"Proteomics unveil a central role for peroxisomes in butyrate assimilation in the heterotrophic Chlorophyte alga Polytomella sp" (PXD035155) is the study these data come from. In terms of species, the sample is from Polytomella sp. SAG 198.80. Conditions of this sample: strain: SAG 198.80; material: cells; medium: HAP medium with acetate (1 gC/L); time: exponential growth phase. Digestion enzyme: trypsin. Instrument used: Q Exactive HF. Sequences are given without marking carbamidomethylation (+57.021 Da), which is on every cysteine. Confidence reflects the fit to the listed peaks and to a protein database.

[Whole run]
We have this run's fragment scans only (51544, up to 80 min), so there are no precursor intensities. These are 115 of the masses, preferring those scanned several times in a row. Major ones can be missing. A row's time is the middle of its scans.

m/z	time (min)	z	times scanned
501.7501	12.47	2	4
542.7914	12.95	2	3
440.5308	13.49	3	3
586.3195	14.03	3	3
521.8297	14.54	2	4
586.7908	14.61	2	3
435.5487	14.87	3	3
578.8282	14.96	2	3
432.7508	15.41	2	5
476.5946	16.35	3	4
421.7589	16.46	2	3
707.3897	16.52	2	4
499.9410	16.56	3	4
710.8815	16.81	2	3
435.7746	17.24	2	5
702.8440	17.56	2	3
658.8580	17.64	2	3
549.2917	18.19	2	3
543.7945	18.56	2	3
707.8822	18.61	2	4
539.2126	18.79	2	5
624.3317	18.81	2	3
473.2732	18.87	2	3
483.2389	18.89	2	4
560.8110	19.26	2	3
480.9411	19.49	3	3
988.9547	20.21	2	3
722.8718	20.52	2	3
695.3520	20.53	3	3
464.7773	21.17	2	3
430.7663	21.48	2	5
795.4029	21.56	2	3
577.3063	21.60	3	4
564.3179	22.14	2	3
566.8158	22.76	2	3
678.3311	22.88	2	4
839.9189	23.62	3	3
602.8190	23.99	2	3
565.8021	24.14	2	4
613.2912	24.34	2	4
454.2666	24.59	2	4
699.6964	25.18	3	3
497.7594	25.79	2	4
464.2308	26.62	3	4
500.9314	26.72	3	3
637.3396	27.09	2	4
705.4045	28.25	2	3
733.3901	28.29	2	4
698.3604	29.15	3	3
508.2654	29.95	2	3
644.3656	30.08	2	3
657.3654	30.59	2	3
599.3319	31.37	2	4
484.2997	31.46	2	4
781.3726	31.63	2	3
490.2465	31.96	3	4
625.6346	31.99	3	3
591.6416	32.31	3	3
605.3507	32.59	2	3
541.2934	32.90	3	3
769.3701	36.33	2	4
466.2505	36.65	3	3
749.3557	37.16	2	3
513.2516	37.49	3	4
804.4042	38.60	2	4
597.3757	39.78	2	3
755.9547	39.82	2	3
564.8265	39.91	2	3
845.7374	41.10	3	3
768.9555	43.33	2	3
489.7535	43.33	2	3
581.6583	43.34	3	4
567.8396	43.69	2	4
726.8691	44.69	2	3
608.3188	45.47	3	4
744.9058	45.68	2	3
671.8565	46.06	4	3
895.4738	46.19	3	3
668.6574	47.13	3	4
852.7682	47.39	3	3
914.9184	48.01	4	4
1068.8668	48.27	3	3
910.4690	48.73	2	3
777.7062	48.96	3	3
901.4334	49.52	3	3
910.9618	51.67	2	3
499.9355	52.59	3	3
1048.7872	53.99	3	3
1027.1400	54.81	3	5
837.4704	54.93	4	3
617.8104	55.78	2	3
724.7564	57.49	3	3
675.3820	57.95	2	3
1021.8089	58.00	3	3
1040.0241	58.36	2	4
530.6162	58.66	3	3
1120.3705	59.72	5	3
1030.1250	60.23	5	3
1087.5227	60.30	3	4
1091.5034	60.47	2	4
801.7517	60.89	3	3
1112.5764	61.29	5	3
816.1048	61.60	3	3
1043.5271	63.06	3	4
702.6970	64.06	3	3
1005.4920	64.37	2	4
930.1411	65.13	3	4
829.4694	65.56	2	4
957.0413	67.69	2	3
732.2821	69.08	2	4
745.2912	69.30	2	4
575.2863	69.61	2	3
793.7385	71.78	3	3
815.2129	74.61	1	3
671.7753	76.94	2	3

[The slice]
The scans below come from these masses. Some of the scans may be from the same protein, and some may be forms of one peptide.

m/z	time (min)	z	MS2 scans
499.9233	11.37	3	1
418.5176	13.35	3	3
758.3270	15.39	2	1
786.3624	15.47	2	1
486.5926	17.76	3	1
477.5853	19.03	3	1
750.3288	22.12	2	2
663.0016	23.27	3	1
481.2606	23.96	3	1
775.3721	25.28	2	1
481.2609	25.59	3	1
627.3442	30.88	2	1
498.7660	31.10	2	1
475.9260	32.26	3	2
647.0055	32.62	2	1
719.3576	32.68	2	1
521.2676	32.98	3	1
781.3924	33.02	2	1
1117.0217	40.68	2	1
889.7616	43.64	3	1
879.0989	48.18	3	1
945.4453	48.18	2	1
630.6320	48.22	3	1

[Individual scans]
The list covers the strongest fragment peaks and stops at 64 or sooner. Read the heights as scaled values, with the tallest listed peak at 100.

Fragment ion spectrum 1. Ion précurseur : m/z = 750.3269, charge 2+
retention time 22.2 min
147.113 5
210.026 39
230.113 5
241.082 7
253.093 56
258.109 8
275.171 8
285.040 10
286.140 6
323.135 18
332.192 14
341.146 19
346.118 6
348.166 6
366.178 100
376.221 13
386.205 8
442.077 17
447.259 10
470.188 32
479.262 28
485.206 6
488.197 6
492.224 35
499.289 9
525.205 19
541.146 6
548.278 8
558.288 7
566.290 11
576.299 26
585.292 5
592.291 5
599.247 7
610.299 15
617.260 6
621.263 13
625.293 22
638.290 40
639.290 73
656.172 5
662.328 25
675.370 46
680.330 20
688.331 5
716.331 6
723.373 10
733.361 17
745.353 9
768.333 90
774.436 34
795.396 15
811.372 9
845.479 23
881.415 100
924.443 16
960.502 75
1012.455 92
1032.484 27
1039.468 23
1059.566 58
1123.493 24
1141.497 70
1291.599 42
Ions assigned:
y1 +K 147.113
y2 +Q 275.171
y3 +G 332.192
y4 +C 492.224
y5 +F 639.290
y6 +E 768.333
y7 +L 881.415
y8 +M 1012.455
y9 +E 1141.497
b4 488.197
y9-H2O 1123.493
b3-H2O 341.146
b4-H2O 470.188
int(CGQ) 346.118
Match: ETQEMLEFCGQK [secure, 99%]
From: Enoyl reductase (ER) domain-containing protein (PPAR00522_LOCUS9525, A0A7S0UZI6, Polytomella parva)

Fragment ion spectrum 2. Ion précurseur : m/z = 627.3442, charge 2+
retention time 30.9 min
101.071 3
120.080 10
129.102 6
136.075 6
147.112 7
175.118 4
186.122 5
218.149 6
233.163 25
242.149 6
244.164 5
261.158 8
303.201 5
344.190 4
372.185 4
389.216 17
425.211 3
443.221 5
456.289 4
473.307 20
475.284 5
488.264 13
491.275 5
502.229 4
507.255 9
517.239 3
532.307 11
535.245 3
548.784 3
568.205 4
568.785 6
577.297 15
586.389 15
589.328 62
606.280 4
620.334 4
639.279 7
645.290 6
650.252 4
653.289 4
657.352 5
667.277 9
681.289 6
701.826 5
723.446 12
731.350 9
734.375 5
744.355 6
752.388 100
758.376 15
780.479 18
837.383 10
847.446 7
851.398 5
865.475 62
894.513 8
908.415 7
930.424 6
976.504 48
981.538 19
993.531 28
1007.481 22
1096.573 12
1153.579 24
Ions assigned:
y1 +K 147.112
y2 +A 218.149
y5 +SGL 475.284
y6 +G 532.307
y7 +G 589.328
y8 +Y 752.388
y9 +L 865.475
y10 +Q 993.531
b2 +FI 261.158
b3 +Q 389.216
y1-H2O 129.102
y8-H2O 734.375
y10-NH3 976.504
y10-H2O++ 488.264
b3-NH3 372.185
a2 233.163
int(IQ) 242.149
immonium Q 101.071
immonium F 120.080
immonium Y 136.075
Match: FIQLYGGSGLAK [secure, 99%]
From: Enoyl reductase (ER) domain-containing protein (PPAR00522_LOCUS9525, A0A7S0UZI6, Polytomella parva)

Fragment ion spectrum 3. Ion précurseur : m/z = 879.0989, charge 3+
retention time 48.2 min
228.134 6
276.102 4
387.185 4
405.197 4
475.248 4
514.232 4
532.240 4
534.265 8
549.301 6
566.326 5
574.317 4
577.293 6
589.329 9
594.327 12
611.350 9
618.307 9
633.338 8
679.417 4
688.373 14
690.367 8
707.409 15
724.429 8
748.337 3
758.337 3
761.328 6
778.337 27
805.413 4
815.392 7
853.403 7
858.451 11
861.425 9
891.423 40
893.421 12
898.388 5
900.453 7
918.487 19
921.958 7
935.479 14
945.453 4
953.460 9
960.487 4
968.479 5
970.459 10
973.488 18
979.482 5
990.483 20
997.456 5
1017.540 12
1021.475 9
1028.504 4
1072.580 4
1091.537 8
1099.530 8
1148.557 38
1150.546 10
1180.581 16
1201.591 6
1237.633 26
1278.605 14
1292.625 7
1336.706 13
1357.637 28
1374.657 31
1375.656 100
Ions assigned:
y6 589.329
y9 +TEV 918.487
y10 +V 1017.540
y12 +GY 1237.633
y13 +V 1336.706
y16++ +HEI 858.451
y18++ +PG 935.479
y22++ 1180.581
b3 +MGS 276.102
Match: MGSYPMVPGHEIVGYVTEVGANVTK [probable, 90%]
From: Enoyl reductase (ER) domain-containing protein (PPAR00522_LOCUS9525, A0A7S0UZI6, Polytomella parva)

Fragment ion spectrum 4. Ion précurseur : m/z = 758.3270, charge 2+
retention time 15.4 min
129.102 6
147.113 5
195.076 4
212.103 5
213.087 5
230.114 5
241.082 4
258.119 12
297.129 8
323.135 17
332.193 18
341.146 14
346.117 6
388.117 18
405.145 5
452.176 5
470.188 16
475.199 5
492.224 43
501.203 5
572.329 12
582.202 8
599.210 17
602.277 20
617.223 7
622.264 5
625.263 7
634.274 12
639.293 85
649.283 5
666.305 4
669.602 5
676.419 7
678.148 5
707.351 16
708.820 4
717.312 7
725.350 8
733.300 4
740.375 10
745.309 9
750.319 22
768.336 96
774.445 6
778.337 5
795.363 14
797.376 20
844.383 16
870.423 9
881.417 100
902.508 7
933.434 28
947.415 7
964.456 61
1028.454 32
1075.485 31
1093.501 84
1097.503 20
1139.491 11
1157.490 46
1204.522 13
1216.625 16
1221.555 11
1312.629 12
Relative to scan 1, the neutral mass is about 16.00 Da heavier. The peaks in common include that scan's y1, y3, y4, y5, y6 and y7. Shifted by that mass: scan 1's y8 to 1028.454, y9 to 1157.490.
Ions assigned:
y1 +K 147.113
y3 +GQ 332.193
y4 +C 492.224
y5 +F 639.293
y6 +E 768.336
y7 +L 881.417
y8 +M[Oxidation] 1028.454
y9 +E 1157.490
y1-H2O 129.102
y4-NH3 475.199
y5-NH3 622.264
y6-H2O 750.319
y8-CH4SO 964.456
y9-CH4SO 1093.501
y9-H2O 1139.491
y10-CH4SO 1221.555
y10-H2O++ 634.274
b2-H2O 213.087
b3-H2O 341.146
b4-H2O 470.188
b5-H2O 617.223
int(TQ-H2O) 212.103
int(TQ) 230.114
int(CGQ) 346.117
int(QEM[Oxidation]) 405.145
Match: ETQEM[Oxidation]LEFCGQK [secure, 99%]
From: Enoyl reductase (ER) domain-containing protein (PPAR00522_LOCUS9525, A0A7S0UZI6, Polytomella parva)

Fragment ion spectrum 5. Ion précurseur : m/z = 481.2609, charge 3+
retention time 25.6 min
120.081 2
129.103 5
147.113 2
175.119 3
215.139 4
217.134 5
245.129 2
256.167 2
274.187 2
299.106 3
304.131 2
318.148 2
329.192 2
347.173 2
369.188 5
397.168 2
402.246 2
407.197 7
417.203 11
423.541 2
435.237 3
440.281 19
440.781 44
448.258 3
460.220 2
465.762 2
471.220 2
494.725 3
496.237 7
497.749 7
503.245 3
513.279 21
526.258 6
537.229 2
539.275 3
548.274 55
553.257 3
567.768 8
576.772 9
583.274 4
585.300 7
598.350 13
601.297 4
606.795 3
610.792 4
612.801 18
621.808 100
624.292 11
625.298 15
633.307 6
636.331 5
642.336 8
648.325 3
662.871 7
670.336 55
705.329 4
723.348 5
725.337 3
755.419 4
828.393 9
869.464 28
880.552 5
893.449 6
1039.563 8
Ions assigned:
y1 +K 147.113
y4 +MAV 448.258
y6 +GH 642.336
y7 +L 755.419
y9 +GG 869.464
y9++ 435.237
y11 +GL 1039.563
b3 +VGV 256.167
b5 +M[Oxidation]G 460.220
b14++ 648.325
y12-NH3++ 585.300
a2 129.103
Match: VGVM[Oxidation]GLGGLGHMAVK [probable, 90%]
From: Enoyl reductase (ER) domain-containing protein (PPAR00522_LOCUS9525, A0A7S0UZI6, Polytomella parva)

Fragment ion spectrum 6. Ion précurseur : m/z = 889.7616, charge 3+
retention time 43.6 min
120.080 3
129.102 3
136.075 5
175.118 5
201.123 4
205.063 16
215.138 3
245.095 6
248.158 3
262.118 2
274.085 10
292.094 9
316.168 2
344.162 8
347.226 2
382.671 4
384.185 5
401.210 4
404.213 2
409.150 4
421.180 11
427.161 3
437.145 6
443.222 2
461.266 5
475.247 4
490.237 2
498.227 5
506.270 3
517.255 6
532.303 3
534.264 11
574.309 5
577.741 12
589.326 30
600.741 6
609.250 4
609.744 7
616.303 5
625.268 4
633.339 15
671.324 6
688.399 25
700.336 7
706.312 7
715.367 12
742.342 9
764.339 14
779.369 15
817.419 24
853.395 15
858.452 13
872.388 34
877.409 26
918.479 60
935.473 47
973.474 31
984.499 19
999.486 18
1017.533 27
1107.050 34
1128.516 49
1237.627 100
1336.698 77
Relative to scan 3, this peptide measures about 31.99 Da heavier. Shared peaks include scan 3's y6, y9, y10, y12, y13, y16++ and y18++.
Ions assigned:
y2 +TK 248.158
y3 +V 347.226
y4 +N 461.266
y5 +A 532.303
y6 +G 589.326
y7 +V 688.399
y9 +TE 918.479
y10 +V 1017.533
y12 +GY 1237.627
y13 +V 1336.698
y16++ +HEI 858.452
y18++ +PG 935.473
y21++ +PM[Oxidation]V 1107.050
b2 +M[Oxidation]G 205.063
b3 +S 292.094
b11++ 609.744
y1-H2O 129.102
b3-H2O 274.085
b4-H2O 437.145
b11-H2O++ 600.741
int(VT) 201.123
int(PM[Oxidation]) 245.095
int(PM[Oxidation]V) 344.162
int(PGHE) 421.180
int(PGHEI) 534.264
immonium Y 136.075
Match: M[Oxidation]GSYPM[Oxidation]VPGHEIVGYVTEVGANVTK [secure, 99%]
From: Enoyl reductase (ER) domain-containing protein (PPAR00522_LOCUS9525, A0A7S0UZI6, Polytomella parva)

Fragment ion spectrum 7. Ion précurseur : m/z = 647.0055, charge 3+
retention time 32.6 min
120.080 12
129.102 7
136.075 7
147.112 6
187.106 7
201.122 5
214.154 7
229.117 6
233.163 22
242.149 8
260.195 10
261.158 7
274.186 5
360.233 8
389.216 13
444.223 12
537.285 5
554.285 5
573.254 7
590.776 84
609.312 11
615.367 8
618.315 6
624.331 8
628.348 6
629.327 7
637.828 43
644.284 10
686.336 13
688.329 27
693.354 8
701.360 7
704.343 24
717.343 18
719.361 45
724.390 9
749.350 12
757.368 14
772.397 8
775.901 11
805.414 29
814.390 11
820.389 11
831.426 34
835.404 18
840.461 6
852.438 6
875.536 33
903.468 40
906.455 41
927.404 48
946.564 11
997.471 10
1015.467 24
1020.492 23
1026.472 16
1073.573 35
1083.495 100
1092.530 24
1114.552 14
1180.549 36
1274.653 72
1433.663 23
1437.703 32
Compared with scan 2, the neutral mass is about 685.32 Da heavier. The peaks in common include that scan's b2, b3 and y1. Shifted by that mass: scan 2's y2 to 903.468 (y8 here), y7 to 1274.653 (y13 here), y8 to 1437.703 (y14 here).
Ions assigned:
y1 +K 147.112
y2 +L 260.195
y6 704.343
y8 +AK 903.468
y10 +GL 1073.573
y12++ +GS 609.312
y13 +G 1274.653
y13++ 637.828
y14 +Y 1437.703
y14++ 719.361
b2 +FI 261.158
b3 +Q 389.216
y1-H2O 129.102
y6-H2O 686.336
y16-NH3++ 831.426
a2 233.163
int(GLA) 242.149
immonium F 120.080
immonium Y 136.075
Match: FIQLYGGSGLAKDEAELK [secure, 99%]
From: Enoyl reductase (ER) domain-containing protein (PPAR00522_LOCUS9525, A0A7S0UZI6, Polytomella parva)

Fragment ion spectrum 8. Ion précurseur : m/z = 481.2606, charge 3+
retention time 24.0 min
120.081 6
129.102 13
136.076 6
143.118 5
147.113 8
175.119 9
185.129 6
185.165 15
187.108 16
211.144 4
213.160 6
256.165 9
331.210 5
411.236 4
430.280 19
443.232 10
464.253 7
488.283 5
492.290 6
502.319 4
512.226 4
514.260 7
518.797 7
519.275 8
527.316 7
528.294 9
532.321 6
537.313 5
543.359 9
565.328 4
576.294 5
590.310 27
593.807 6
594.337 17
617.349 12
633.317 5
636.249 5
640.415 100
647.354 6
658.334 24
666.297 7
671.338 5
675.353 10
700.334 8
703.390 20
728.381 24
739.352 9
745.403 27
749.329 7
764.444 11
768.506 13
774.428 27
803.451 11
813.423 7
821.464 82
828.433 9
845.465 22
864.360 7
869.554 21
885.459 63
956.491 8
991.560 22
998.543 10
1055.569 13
Ions assigned:
y1 +K 147.113
y4 +M[Oxidation]AV 464.253
y6 +GH 658.334
y8 +GL 828.433
y9 +G 885.459
y9++ 443.232
y10 +L 998.543
y11 +G 1055.569
y12++ +M 593.807
b3 +VGV 256.165
y5-CH4SO 537.313
y6-CH4SO 594.337
y8-CH4SO 764.444
y9-CH4SO 821.464
y9-CH4SO++ 411.236
a2 129.102
Match: VGVMGLGGLGHM[Oxidation]AVK [secure, 99%]
From: Enoyl reductase (ER) domain-containing protein (PPAR00522_LOCUS9525, A0A7S0UZI6, Polytomella parva)

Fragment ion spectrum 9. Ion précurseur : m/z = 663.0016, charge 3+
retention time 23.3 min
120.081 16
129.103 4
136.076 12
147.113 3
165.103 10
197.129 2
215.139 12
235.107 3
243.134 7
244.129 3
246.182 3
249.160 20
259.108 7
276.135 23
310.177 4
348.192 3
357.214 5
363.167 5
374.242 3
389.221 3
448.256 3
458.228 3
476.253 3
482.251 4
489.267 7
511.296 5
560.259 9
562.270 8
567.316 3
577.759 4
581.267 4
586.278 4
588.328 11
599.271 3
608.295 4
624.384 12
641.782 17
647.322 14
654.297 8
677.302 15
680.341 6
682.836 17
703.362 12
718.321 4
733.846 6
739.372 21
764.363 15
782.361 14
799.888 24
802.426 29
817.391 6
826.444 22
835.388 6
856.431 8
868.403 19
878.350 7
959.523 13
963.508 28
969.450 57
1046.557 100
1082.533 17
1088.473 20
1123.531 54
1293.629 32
Ions assigned:
y1 +K 147.113
y2 +V 246.182
y3 +Q 374.242
y4 +H 511.296
y5 +L 624.384
y7 +SD 826.444
y8 +H 963.508
y8++ 482.251
y9 +C 1123.531
y9++ 562.270
y11 +GI 1293.629
y11++ 647.322
y12++ +A 682.836
y13++ +Y 764.363
y14++ +A 799.888
y15++ +I 856.431
b2 +FQ 276.135
b3 +I 389.221
y1-H2O 129.103
y3-NH3 357.214
b2-NH3 259.108
int(IAY) 348.192
int(AYAG) 363.167
int(QIAY) 476.253
immonium F 120.081
immonium Y 136.076
Match: FQIAYAGICHSDLHQVK [secure, 99%]
From: Enoyl reductase (ER) domain-containing protein (PPAR00522_LOCUS9525, A0A7S0UZI6, Polytomella parva)

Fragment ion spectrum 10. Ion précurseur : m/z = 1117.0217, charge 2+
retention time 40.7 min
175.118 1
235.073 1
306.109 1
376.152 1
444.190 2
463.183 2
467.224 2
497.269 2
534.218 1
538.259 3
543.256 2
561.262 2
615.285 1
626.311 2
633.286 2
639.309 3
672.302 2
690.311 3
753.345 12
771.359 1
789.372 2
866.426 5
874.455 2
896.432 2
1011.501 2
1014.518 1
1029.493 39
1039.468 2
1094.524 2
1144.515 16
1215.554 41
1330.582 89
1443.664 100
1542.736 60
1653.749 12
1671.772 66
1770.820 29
Ions assigned:
y1 +R 175.118
y3 +YE 467.224
y4 +A 538.259
y5 +T 639.309
y6 +N 753.345
y7 +I 866.426
y8 +Y 1029.493
y9 +D 1144.515
y10 +A 1215.554
y11 +D 1330.582
y12 +I 1443.664
y13 +V 1542.736
y14 +E 1671.772
y15 +V 1770.820
b6 561.262
b7 +E 690.311
b8 +V 789.372
y14-H2O 1653.749
b5-H2O 444.190
b6-CH4SO 497.269
b6-H2O 543.256
b7-CH4SO 626.311
b7-H2O 672.302
b8-H2O 771.359
int(SM[Oxidation]) 235.073
int(ASM[Oxidation]) 306.109
int(M[Oxidation]VE) 376.152
int(SM[Oxidation]VE) 463.183
Match: GVASM[Oxidation]VEVIDADYINTAYER with an M+1 precursor [secure, 99%]
From: Enoyl reductase (ER) domain-containing protein (PPAR00522_LOCUS9525, A0A7S0UZI6, Polytomella parva)

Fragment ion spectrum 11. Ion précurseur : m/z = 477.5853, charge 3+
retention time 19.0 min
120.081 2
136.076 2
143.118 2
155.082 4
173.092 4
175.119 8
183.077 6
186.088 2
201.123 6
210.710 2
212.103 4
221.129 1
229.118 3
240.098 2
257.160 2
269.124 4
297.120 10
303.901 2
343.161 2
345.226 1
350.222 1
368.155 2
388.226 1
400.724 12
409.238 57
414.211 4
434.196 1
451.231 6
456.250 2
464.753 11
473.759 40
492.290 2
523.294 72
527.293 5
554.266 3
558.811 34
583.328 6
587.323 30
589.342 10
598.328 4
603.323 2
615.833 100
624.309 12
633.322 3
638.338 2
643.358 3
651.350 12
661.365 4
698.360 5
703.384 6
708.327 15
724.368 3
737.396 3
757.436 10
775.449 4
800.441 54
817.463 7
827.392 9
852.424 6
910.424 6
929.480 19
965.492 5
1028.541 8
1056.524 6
Ions assigned:
y1 +R 175.119
y3 +FE 451.231
y6 +PLR 817.463
y6++ 409.238
y7++ +E 473.759
y8++ +V 523.294
y9++ +A 558.811
y10++ +G 587.323
y11++ +G 615.833
y12++ +A 651.350
y5-NH3 703.384
y6-NH3 800.441
y6-NH3++ 400.724
y7-NH3 929.480
y7-H2O++ 464.753
b2-H2O 183.077
b3-H2O 240.098
b4-H2O 297.120
b5-H2O 368.155
a2 173.092
int(AGG) 186.088
int(VE-CO) 201.123
int(VE) 229.118
int(PLRFE) 643.358
immonium F 120.081
Match: EAGGAVEPLRFER [secure, 99%]
From: Enoyl reductase (ER) domain-containing protein (PPAR00522_LOCUS9525, A0A7S0UZI6, Polytomella parva)

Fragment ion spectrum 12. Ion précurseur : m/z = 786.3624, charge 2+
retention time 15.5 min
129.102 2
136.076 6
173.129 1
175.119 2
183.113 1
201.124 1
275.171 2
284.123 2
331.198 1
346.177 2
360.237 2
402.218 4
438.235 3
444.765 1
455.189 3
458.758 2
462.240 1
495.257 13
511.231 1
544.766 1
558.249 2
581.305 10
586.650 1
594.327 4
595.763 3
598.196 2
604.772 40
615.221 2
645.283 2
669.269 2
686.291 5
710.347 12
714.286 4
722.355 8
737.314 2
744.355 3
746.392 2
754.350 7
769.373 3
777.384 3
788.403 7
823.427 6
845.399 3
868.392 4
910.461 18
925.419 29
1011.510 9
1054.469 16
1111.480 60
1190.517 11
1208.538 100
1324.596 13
Ions assigned:
y3 +GAK 275.171
y4 +Y 438.235
y5 +G 495.257
y6 +V 594.327
y7 +C 754.350
y8 +N 868.392
y9 +G 925.419
y10 +E 1054.469
y11 +G 1111.480
y12 +P 1208.538
y12++ 604.772
b2 +VT 201.124
y1-H2O 129.102
y12-H2O 1190.517
y12-H2O++ 595.763
b2-H2O 183.113
b3-H2O 346.177
a2 173.129
int(PGE) 284.123
int(PGEGN) 455.189
int(PGEGNC) 615.221
immonium Y 136.076
Match: VTYPGEGNCVGYGAK [secure, 99%]
From: Enoyl reductase (ER) domain-containing protein (PPAR00522_LOCUS9525, A0A7S0UZI6, Polytomella parva)

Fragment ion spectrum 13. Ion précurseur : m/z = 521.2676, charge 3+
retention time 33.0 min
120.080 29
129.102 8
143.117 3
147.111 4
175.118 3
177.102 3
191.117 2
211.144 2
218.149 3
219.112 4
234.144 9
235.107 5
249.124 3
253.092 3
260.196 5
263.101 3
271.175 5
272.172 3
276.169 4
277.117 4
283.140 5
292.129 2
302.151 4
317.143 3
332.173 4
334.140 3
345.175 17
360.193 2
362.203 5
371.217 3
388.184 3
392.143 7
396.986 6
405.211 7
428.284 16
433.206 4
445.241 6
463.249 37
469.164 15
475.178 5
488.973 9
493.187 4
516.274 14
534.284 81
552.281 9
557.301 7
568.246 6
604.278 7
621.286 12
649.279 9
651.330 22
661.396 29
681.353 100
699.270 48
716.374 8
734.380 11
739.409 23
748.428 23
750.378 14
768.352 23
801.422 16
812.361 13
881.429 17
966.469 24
Ions assigned:
y1 +K 147.111
y2 +S 234.144
y3 +Q 362.203
y4 +T 463.249
y5 +A 534.284
y6 +F 681.353
b2 +FK 276.169
b3 +E 405.211
b4 +F 552.281
b6 +SE 768.352
b7 +L 881.429
y1-H2O 129.102
y3-NH3 345.175
y4-H2O 445.241
y5-H2O 516.274
y6-H2O++ 332.173
b3-NH3 388.184
int(FA-CO) 191.117
int(FA) 219.112
int(FS) 235.107
int(EF) 277.117
int(TQS) 317.143
int(EFSE) 493.187
immonium F 120.080
Match: FKEFSELFATQSK [secure, 99%]
From: Enoyl reductase (ER) domain-containing protein (PPAR00522_LOCUS9525, A0A7S0UZI6, Polytomella parva)

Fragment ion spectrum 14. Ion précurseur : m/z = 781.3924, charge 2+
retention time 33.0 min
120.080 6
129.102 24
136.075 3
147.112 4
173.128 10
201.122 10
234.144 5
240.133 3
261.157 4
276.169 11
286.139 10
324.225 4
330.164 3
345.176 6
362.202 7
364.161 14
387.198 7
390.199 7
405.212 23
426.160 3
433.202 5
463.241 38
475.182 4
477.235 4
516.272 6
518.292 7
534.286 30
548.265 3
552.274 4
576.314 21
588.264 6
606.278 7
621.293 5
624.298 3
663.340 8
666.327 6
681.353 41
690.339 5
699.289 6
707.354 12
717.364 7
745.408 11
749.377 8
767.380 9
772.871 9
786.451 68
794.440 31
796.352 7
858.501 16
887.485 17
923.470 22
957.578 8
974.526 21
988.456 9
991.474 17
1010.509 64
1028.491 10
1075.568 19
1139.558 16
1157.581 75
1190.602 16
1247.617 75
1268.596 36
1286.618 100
Same neutral mass as scan 13, at another charge and at about the same time. The peaks in common include that scan's b2, b3, b4, y1, y2, y3, y5 and y6.
Ions assigned:
y1 +K 147.112
y2 +S 234.144
y3 +Q 362.202
y5 +AT 534.286
y6 +F 681.353
y7 +L 794.440
y8 +E 923.470
y9 +S 1010.509
y10 +F 1157.581
y11 +E 1286.618
b2 +FK 276.169
b3 +E 405.212
b4 +F 552.274
y1-H2O 129.102
y3-NH3 345.176
y5-H2O 516.272
y6-H2O 663.340
y10-H2O 1139.558
b3-H2O 387.198
int(LF) 261.157
int(SEL) 330.164
int(ELF) 390.199
int(FSEL) 477.235
immonium F 120.080
Match: FKEFSELFATQSK [secure, 99%]
From: Enoyl reductase (ER) domain-containing protein (PPAR00522_LOCUS9525, A0A7S0UZI6, Polytomella parva)

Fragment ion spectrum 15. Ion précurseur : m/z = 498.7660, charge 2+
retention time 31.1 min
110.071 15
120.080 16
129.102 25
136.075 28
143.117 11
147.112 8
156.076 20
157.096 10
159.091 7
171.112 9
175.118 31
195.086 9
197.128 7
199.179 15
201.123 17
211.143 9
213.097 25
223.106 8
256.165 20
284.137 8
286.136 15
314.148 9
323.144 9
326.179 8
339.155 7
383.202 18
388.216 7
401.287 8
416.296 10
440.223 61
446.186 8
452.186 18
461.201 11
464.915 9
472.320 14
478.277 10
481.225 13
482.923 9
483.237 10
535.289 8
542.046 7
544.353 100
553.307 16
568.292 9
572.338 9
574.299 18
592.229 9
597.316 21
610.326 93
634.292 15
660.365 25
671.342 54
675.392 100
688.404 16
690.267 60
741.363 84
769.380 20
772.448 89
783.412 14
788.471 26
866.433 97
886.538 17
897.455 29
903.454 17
Relative to scan 8, the neutral mass is about 445.24 Da lighter. Recurring here: that scan's b3. Shifted by that mass: scan 8's y6 to 213.097 (y2 here), y9 to 440.223 (y5 here), y10 to 553.307 (y6 here), y11 to 610.326 (y7 here).
Ions assigned:
y1 +H 156.076
y2 +G 213.097
y3 +L 326.179
y4 +G 383.202
y5 +G 440.223
y6 +L 553.307
y7 +G 610.326
y8 +M 741.363
y10 +GV 897.455
b2 +VG 157.096
b3 +V 256.165
b8 671.342
y2-H2O 195.086
a2 129.102
immonium H 110.071
Match: VGVMGLGGLGH [secure, 99%]
From: Enoyl reductase (ER) domain-containing protein (PPAR00522_LOCUS9525, A0A7S0UZI6, Polytomella parva)

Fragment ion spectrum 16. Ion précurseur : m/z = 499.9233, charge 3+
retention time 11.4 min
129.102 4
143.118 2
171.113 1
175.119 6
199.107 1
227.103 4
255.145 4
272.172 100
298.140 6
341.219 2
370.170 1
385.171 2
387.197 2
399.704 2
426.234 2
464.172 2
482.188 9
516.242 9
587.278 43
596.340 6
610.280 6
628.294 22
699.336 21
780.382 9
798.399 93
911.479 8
Ions assigned:
y1 +R 175.119
y2 +P 272.172
y3 +D 387.197
y4 +E 516.242
y5 +A 587.278
b2 +VA 171.113
b6 596.340
b8 +SD 798.399
b8++ 399.704
b9 +I 911.479
y2-NH3 255.145
y3-NH3 370.170
b8-H2O 780.382
a2 143.118
int(PE-CO) 199.107
int(PE) 227.103
int(PEA) 298.140
int(PEAS) 385.171
int(AKPE) 426.234
Match: VAKPEASDIAEDPR [secure, 99%]
From: Enoyl reductase (ER) domain-containing protein (PPAR00522_LOCUS9525, A0A7S0UZI6, Polytomella parva)

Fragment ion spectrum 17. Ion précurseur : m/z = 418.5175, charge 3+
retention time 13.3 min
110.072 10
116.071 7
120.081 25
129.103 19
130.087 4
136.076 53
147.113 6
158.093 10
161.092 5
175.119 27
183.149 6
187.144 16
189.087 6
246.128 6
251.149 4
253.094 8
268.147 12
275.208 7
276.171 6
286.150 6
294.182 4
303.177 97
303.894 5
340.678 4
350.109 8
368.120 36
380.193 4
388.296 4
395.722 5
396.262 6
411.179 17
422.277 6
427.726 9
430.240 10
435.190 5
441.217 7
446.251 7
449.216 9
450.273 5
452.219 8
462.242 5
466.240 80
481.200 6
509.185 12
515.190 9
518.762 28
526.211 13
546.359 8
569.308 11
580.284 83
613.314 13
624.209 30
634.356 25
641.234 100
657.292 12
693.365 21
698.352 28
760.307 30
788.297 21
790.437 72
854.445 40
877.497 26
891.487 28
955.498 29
Ions assigned: no ion series assigned
Match: not identified

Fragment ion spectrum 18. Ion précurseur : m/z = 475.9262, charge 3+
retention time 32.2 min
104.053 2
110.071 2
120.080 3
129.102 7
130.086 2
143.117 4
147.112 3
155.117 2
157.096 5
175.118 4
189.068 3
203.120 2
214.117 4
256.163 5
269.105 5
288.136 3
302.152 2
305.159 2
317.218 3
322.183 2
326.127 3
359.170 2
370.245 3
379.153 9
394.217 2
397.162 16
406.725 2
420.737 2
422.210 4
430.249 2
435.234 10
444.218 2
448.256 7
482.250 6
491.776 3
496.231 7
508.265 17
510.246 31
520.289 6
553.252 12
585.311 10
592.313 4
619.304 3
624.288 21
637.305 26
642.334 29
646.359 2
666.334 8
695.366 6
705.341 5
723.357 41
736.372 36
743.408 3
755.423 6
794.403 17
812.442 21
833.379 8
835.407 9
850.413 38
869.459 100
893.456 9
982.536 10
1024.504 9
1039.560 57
Relative to scan 8, the neutral mass is about 16.00 Da lighter. Shared peaks include scan 8's b3 and y1. Shifted by that mass, divided by the ion's charge: that scan's y4 to 448.256, y6 to 642.334, y8 to 812.442, y9 to 869.459, y9++ to 435.234.
Ions assigned:
y1 +K 147.112
y3 +AV 317.218
y4 +M 448.256
y5 +H 585.311
y6 +G 642.334
y7 +L 755.423
y8 +G 812.442
y8++ 406.725
y9 +G 869.459
y9++ 435.234
y10 +L 982.536
y10++ 491.776
y11 +G 1039.560
y11++ 520.289
b2 +VG 157.096
b3 +V 256.163
b5 +MG 444.218
y1-NH3 130.086
y4-H2O 430.249
a2 129.102
int(MG) 189.068
int(HM) 269.105
int(GVM) 288.136
int(MGL) 302.152
int(GHM) 326.127
int(MGLG) 359.170
int(GHMA) 397.162
immonium M 104.053
immonium H 110.071
Match: VGVMGLGGLGHMAVK [secure, 99%]
From: Enoyl reductase (ER) domain-containing protein (PPAR00522_LOCUS9525, A0A7S0UZI6, Polytomella parva)

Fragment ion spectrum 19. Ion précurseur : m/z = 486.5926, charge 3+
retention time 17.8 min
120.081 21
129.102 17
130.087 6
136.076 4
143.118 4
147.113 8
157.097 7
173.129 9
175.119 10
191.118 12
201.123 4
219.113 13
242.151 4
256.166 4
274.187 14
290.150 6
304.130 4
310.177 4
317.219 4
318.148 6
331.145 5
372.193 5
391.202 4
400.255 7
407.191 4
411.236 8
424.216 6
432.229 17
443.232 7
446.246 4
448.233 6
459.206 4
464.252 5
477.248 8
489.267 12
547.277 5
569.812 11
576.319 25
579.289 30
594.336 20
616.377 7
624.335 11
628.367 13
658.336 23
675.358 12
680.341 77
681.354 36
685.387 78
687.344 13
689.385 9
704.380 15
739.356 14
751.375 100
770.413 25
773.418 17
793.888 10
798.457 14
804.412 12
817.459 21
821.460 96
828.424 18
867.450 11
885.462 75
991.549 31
Relative to scan 5, this peptide measures about 16.00 Da heavier. Recurring here: that scan's b3 and y1. Moved by the same mass, divided by the ion's charge: scan 5's y4 to 464.252, y6 to 658.336, y9 to 885.462, y9++ to 443.232.
Ions assigned:
y1 +K 147.113
y3 +AV 317.219
y4 +M[Oxidation] 464.252
y6 +GH 658.336
y9 +GGL 885.462
y9++ 443.232
b2 +VG 157.097
b3 +V 256.166
b8 687.344
y1-NH3 130.087
y4-CH4SO 400.255
y4-H2O 446.246
y6-CH4SO 594.336
y9-CH4SO 821.460
y9-CH4SO++ 411.236
a2 129.102
Match: VGVM[Oxidation]GLGGLGHM[Oxidation]AVK [secure, 99%]
From: Enoyl reductase (ER) domain-containing protein (PPAR00522_LOCUS9525, A0A7S0UZI6, Polytomella parva)
Likely also present: FAATFAADR (2+), giving y1 175.119, b2 219.113, b3 290.150, y5 579.289, b7 680.341, y7 751.375

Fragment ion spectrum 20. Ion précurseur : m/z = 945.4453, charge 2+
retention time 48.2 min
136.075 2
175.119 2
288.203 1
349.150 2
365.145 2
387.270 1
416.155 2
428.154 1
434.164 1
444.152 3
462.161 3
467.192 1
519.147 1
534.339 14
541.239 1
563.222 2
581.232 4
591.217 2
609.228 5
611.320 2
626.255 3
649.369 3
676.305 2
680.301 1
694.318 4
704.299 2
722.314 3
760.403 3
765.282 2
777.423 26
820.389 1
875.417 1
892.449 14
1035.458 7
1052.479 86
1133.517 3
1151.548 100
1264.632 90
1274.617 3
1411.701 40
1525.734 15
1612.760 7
Ions assigned:
y1 +R 175.119
y2 +L 288.203
y3 +V 387.270
y4 +F 534.339
y5 +D 649.369
y6 +Q 777.423
y7 +D 892.449
y8 +C 1052.479
y9 +V 1151.548
y10 +L 1264.632
y11 +F 1411.701
y12 +N 1525.734
y13 +S 1612.760
b4 365.145
b6 +NF 626.255
y6-NH3 760.403
y7-NH3 875.417
y8-NH3 1035.458
b5-NH3 462.161
b6-NH3 609.228
b7-NH3 722.314
b8-H2O 820.389
int(SNF) 349.150
int(CDQD) 519.147
immonium Y 136.075
Match: GGYSNFLVCDQDFVLR [secure, 99%]
From: Enoyl reductase (ER) domain-containing protein (PPAR00522_LOCUS9525, A0A7S0UZI6, Polytomella parva)

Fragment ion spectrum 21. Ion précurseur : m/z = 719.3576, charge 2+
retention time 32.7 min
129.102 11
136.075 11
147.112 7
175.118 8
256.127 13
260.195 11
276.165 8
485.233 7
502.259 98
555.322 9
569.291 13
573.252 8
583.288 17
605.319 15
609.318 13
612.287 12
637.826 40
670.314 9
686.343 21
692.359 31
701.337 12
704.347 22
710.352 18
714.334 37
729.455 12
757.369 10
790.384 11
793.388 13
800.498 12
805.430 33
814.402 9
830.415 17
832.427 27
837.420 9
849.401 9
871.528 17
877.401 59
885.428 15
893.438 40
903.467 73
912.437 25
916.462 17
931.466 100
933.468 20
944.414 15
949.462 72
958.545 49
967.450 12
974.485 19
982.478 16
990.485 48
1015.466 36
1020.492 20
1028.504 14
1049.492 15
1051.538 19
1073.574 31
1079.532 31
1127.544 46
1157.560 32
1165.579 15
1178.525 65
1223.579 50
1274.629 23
Relative to scan 7, this peptide measures about 501.29 Da lighter. The peaks in common include that scan's y1, y2, y6, y8, y10, y12++, y13 and y13++.
Ions assigned:
y1 +K 147.112
y2 +L 260.195
y6 704.347
y7 +K 832.427
y8 +A 903.467
y10 +GL 1073.574
y12++ +GS 609.318
y13 +G 1274.629
y13++ 637.826
b9 849.401
b11 +EA 1049.492
b12 +E 1178.525
y1-H2O 129.102
y6-H2O 686.343
parent-H2O++ 710.352
immonium Y 136.075
Match: YGGSGLAKDEAELK [secure, 99%]
From: Enoyl reductase (ER) domain-containing protein (PPAR00522_LOCUS9525, A0A7S0UZI6, Polytomella parva)

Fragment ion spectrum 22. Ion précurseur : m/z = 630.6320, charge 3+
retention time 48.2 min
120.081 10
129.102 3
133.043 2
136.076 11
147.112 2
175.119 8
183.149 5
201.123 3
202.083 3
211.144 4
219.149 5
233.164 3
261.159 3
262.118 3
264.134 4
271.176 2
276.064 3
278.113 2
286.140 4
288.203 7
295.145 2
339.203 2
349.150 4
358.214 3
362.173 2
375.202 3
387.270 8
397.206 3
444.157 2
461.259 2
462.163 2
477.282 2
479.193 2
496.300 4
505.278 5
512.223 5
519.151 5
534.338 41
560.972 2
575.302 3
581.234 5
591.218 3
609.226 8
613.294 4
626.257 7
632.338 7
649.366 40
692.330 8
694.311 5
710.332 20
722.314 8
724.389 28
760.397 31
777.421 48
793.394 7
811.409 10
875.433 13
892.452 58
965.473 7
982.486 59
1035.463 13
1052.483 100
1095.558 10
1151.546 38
Same neutral mass as scan 20, in a different charge state and at about the same time. Recurring here: that scan's y2, y3, y4, y5, y6, y7, y8 and y9.
Ions assigned:
y1 +R 175.119
y2 +L 288.203
y3 +V 387.270
y4 +F 534.338
y5 +D 649.366
y6 +Q 777.421
y7 +D 892.452
y8 +C 1052.483
y9 +V 1151.546
b3 +GGY 278.113
b5 +SN 479.193
b6 +F 626.257
y2-NH3 271.176
y5-NH3 632.338
y6-NH3 760.397
y7-NH3 875.433
y8-NH3 1035.463
b5-NH3 462.163
b6-NH3 609.226
b7-NH3 722.314
int(SN) 202.083
int(FL-CO) 233.164
int(FL) 261.159
int(NF) 262.118
int(CD) 276.064
int(SNF) 349.150
int(DFV) 362.173
int(NFL) 375.202
int(CDQD) 519.151
immonium F 120.081
immonium C(cam) 133.043
immonium Y 136.076
Match: GGYSNFLVCDQDFVLR [secure, 99%]
From: Enoyl reductase (ER) domain-containing protein (PPAR00522_LOCUS9525, A0A7S0UZI6, Polytomella parva)

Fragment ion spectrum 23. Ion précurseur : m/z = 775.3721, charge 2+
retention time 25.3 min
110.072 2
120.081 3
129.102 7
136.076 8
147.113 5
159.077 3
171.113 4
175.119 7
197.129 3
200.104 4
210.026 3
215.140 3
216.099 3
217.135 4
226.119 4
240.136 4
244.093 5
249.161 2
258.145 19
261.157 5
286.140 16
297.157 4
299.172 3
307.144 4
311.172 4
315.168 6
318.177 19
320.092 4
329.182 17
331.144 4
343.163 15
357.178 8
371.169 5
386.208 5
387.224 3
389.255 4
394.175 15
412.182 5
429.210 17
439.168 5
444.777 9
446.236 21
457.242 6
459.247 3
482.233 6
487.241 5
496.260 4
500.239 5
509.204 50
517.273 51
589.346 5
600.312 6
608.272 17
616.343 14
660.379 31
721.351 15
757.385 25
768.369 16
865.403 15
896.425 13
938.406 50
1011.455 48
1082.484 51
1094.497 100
Ions assigned:
y1 +K 147.113
y2 +C 307.144
y3 +S 394.175
y4 +N[Deamidated] 509.204
y5 +V 608.272
y6 +L 721.351
y8 +GC 938.406
y10 +GV 1094.497
b2 +IG 171.113
b3 +D 286.140
b4 +A 357.178
y1-H2O 129.102
a3 258.145
a4 329.182
int(GDA) 244.093
int(GCL) 331.144
int(GDAV) 343.163
Match: IGDAVGVGCLVN[Deamidated]SCK [secure, 99%]
From: Enoyl reductase (ER) domain-containing protein (PPAR00522_LOCUS9525, A0A7S0UZI6, Polytomella parva)

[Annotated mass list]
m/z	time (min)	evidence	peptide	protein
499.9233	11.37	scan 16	VAKPEASDIAEDPR	Enoyl reductase (ER) domain-containing protein (A0A7S0UZI6)
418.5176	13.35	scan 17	unlabelled	-
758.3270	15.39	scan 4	ETQEM[Oxidation]LEFCGQK	Enoyl reductase (ER) domain-containing protein (A0A7S0UZI6)
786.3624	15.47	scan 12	VTYPGEGNCVGYGAK	Enoyl reductase (ER) domain-containing protein (A0A7S0UZI6)
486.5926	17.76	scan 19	VGVM[Oxidation]GLGGLGHM[Oxidation]AVK	Enoyl reductase (ER) domain-containing protein (A0A7S0UZI6)
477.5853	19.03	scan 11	EAGGAVEPLRFER	Enoyl reductase (ER) domain-containing protein (A0A7S0UZI6)
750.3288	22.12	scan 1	ETQEMLEFCGQK	Enoyl reductase (ER) domain-containing protein (A0A7S0UZI6)
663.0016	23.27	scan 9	FQIAYAGICHSDLHQVK	Enoyl reductase (ER) domain-containing protein (A0A7S0UZI6)
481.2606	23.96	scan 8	VGVMGLGGLGHM[Oxidation]AVK	Enoyl reductase (ER) domain-containing protein (A0A7S0UZI6)
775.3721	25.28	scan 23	IGDAVGVGCLVN[Deamidated]SCK	Enoyl reductase (ER) domain-containing protein (A0A7S0UZI6)
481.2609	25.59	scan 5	VGVM[Oxidation]GLGGLGHMAVK	Enoyl reductase (ER) domain-containing protein (A0A7S0UZI6)
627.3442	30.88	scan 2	FIQLYGGSGLAK	Enoyl reductase (ER) domain-containing protein (A0A7S0UZI6)
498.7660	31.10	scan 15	VGVMGLGGLGH	Enoyl reductase (ER) domain-containing protein (A0A7S0UZI6)
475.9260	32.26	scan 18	VGVMGLGGLGHMAVK	Enoyl reductase (ER) domain-containing protein (A0A7S0UZI6)
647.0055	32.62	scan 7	FIQLYGGSGLAKDEAELK	Enoyl reductase (ER) domain-containing protein (A0A7S0UZI6)
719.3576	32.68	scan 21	YGGSGLAKDEAELK	Enoyl reductase (ER) domain-containing protein (A0A7S0UZI6)
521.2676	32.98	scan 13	FKEFSELFATQSK	Enoyl reductase (ER) domain-containing protein (A0A7S0UZI6)
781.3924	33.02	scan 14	FKEFSELFATQSK	Enoyl reductase (ER) domain-containing protein (A0A7S0UZI6)
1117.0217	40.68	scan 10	GVASM[Oxidation]VEVIDADYINTAYER with an M+1 precursor	Enoyl reductase (ER) domain-containing protein (A0A7S0UZI6)
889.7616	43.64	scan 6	M[Oxidation]GSYPM[Oxidation]VPGHEIVGYVTEVGANVTK	Enoyl reductase (ER) domain-containing protein (A0A7S0UZI6)
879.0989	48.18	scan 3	MGSYPMVPGHEIVGYVTEVGANVTK	Enoyl reductase (ER) domain-containing protein (A0A7S0UZI6)
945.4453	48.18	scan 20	GGYSNFLVCDQDFVLR	Enoyl reductase (ER) domain-containing protein (A0A7S0UZI6)
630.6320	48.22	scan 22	GGYSNFLVCDQDFVLR	Enoyl reductase (ER) domain-containing protein (A0A7S0UZI6)

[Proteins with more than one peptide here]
- Scans 1, 2, 3, 4, 5, 6, 7, 8, 9, 10, 11, 12, 13, 14, 15, 16, 18, 19, 20, 21, 22 and 23: 15 peptides of Enoyl reductase (ER) domain-containing protein (PPAR00522_LOCUS9525, A0A7S0UZI6, Polytomella parva). These scans cover residues 6-19, 43-101, 111-127, 132-156, 159-173, 206-221, 257-271 and 378-409 of its 429 residues.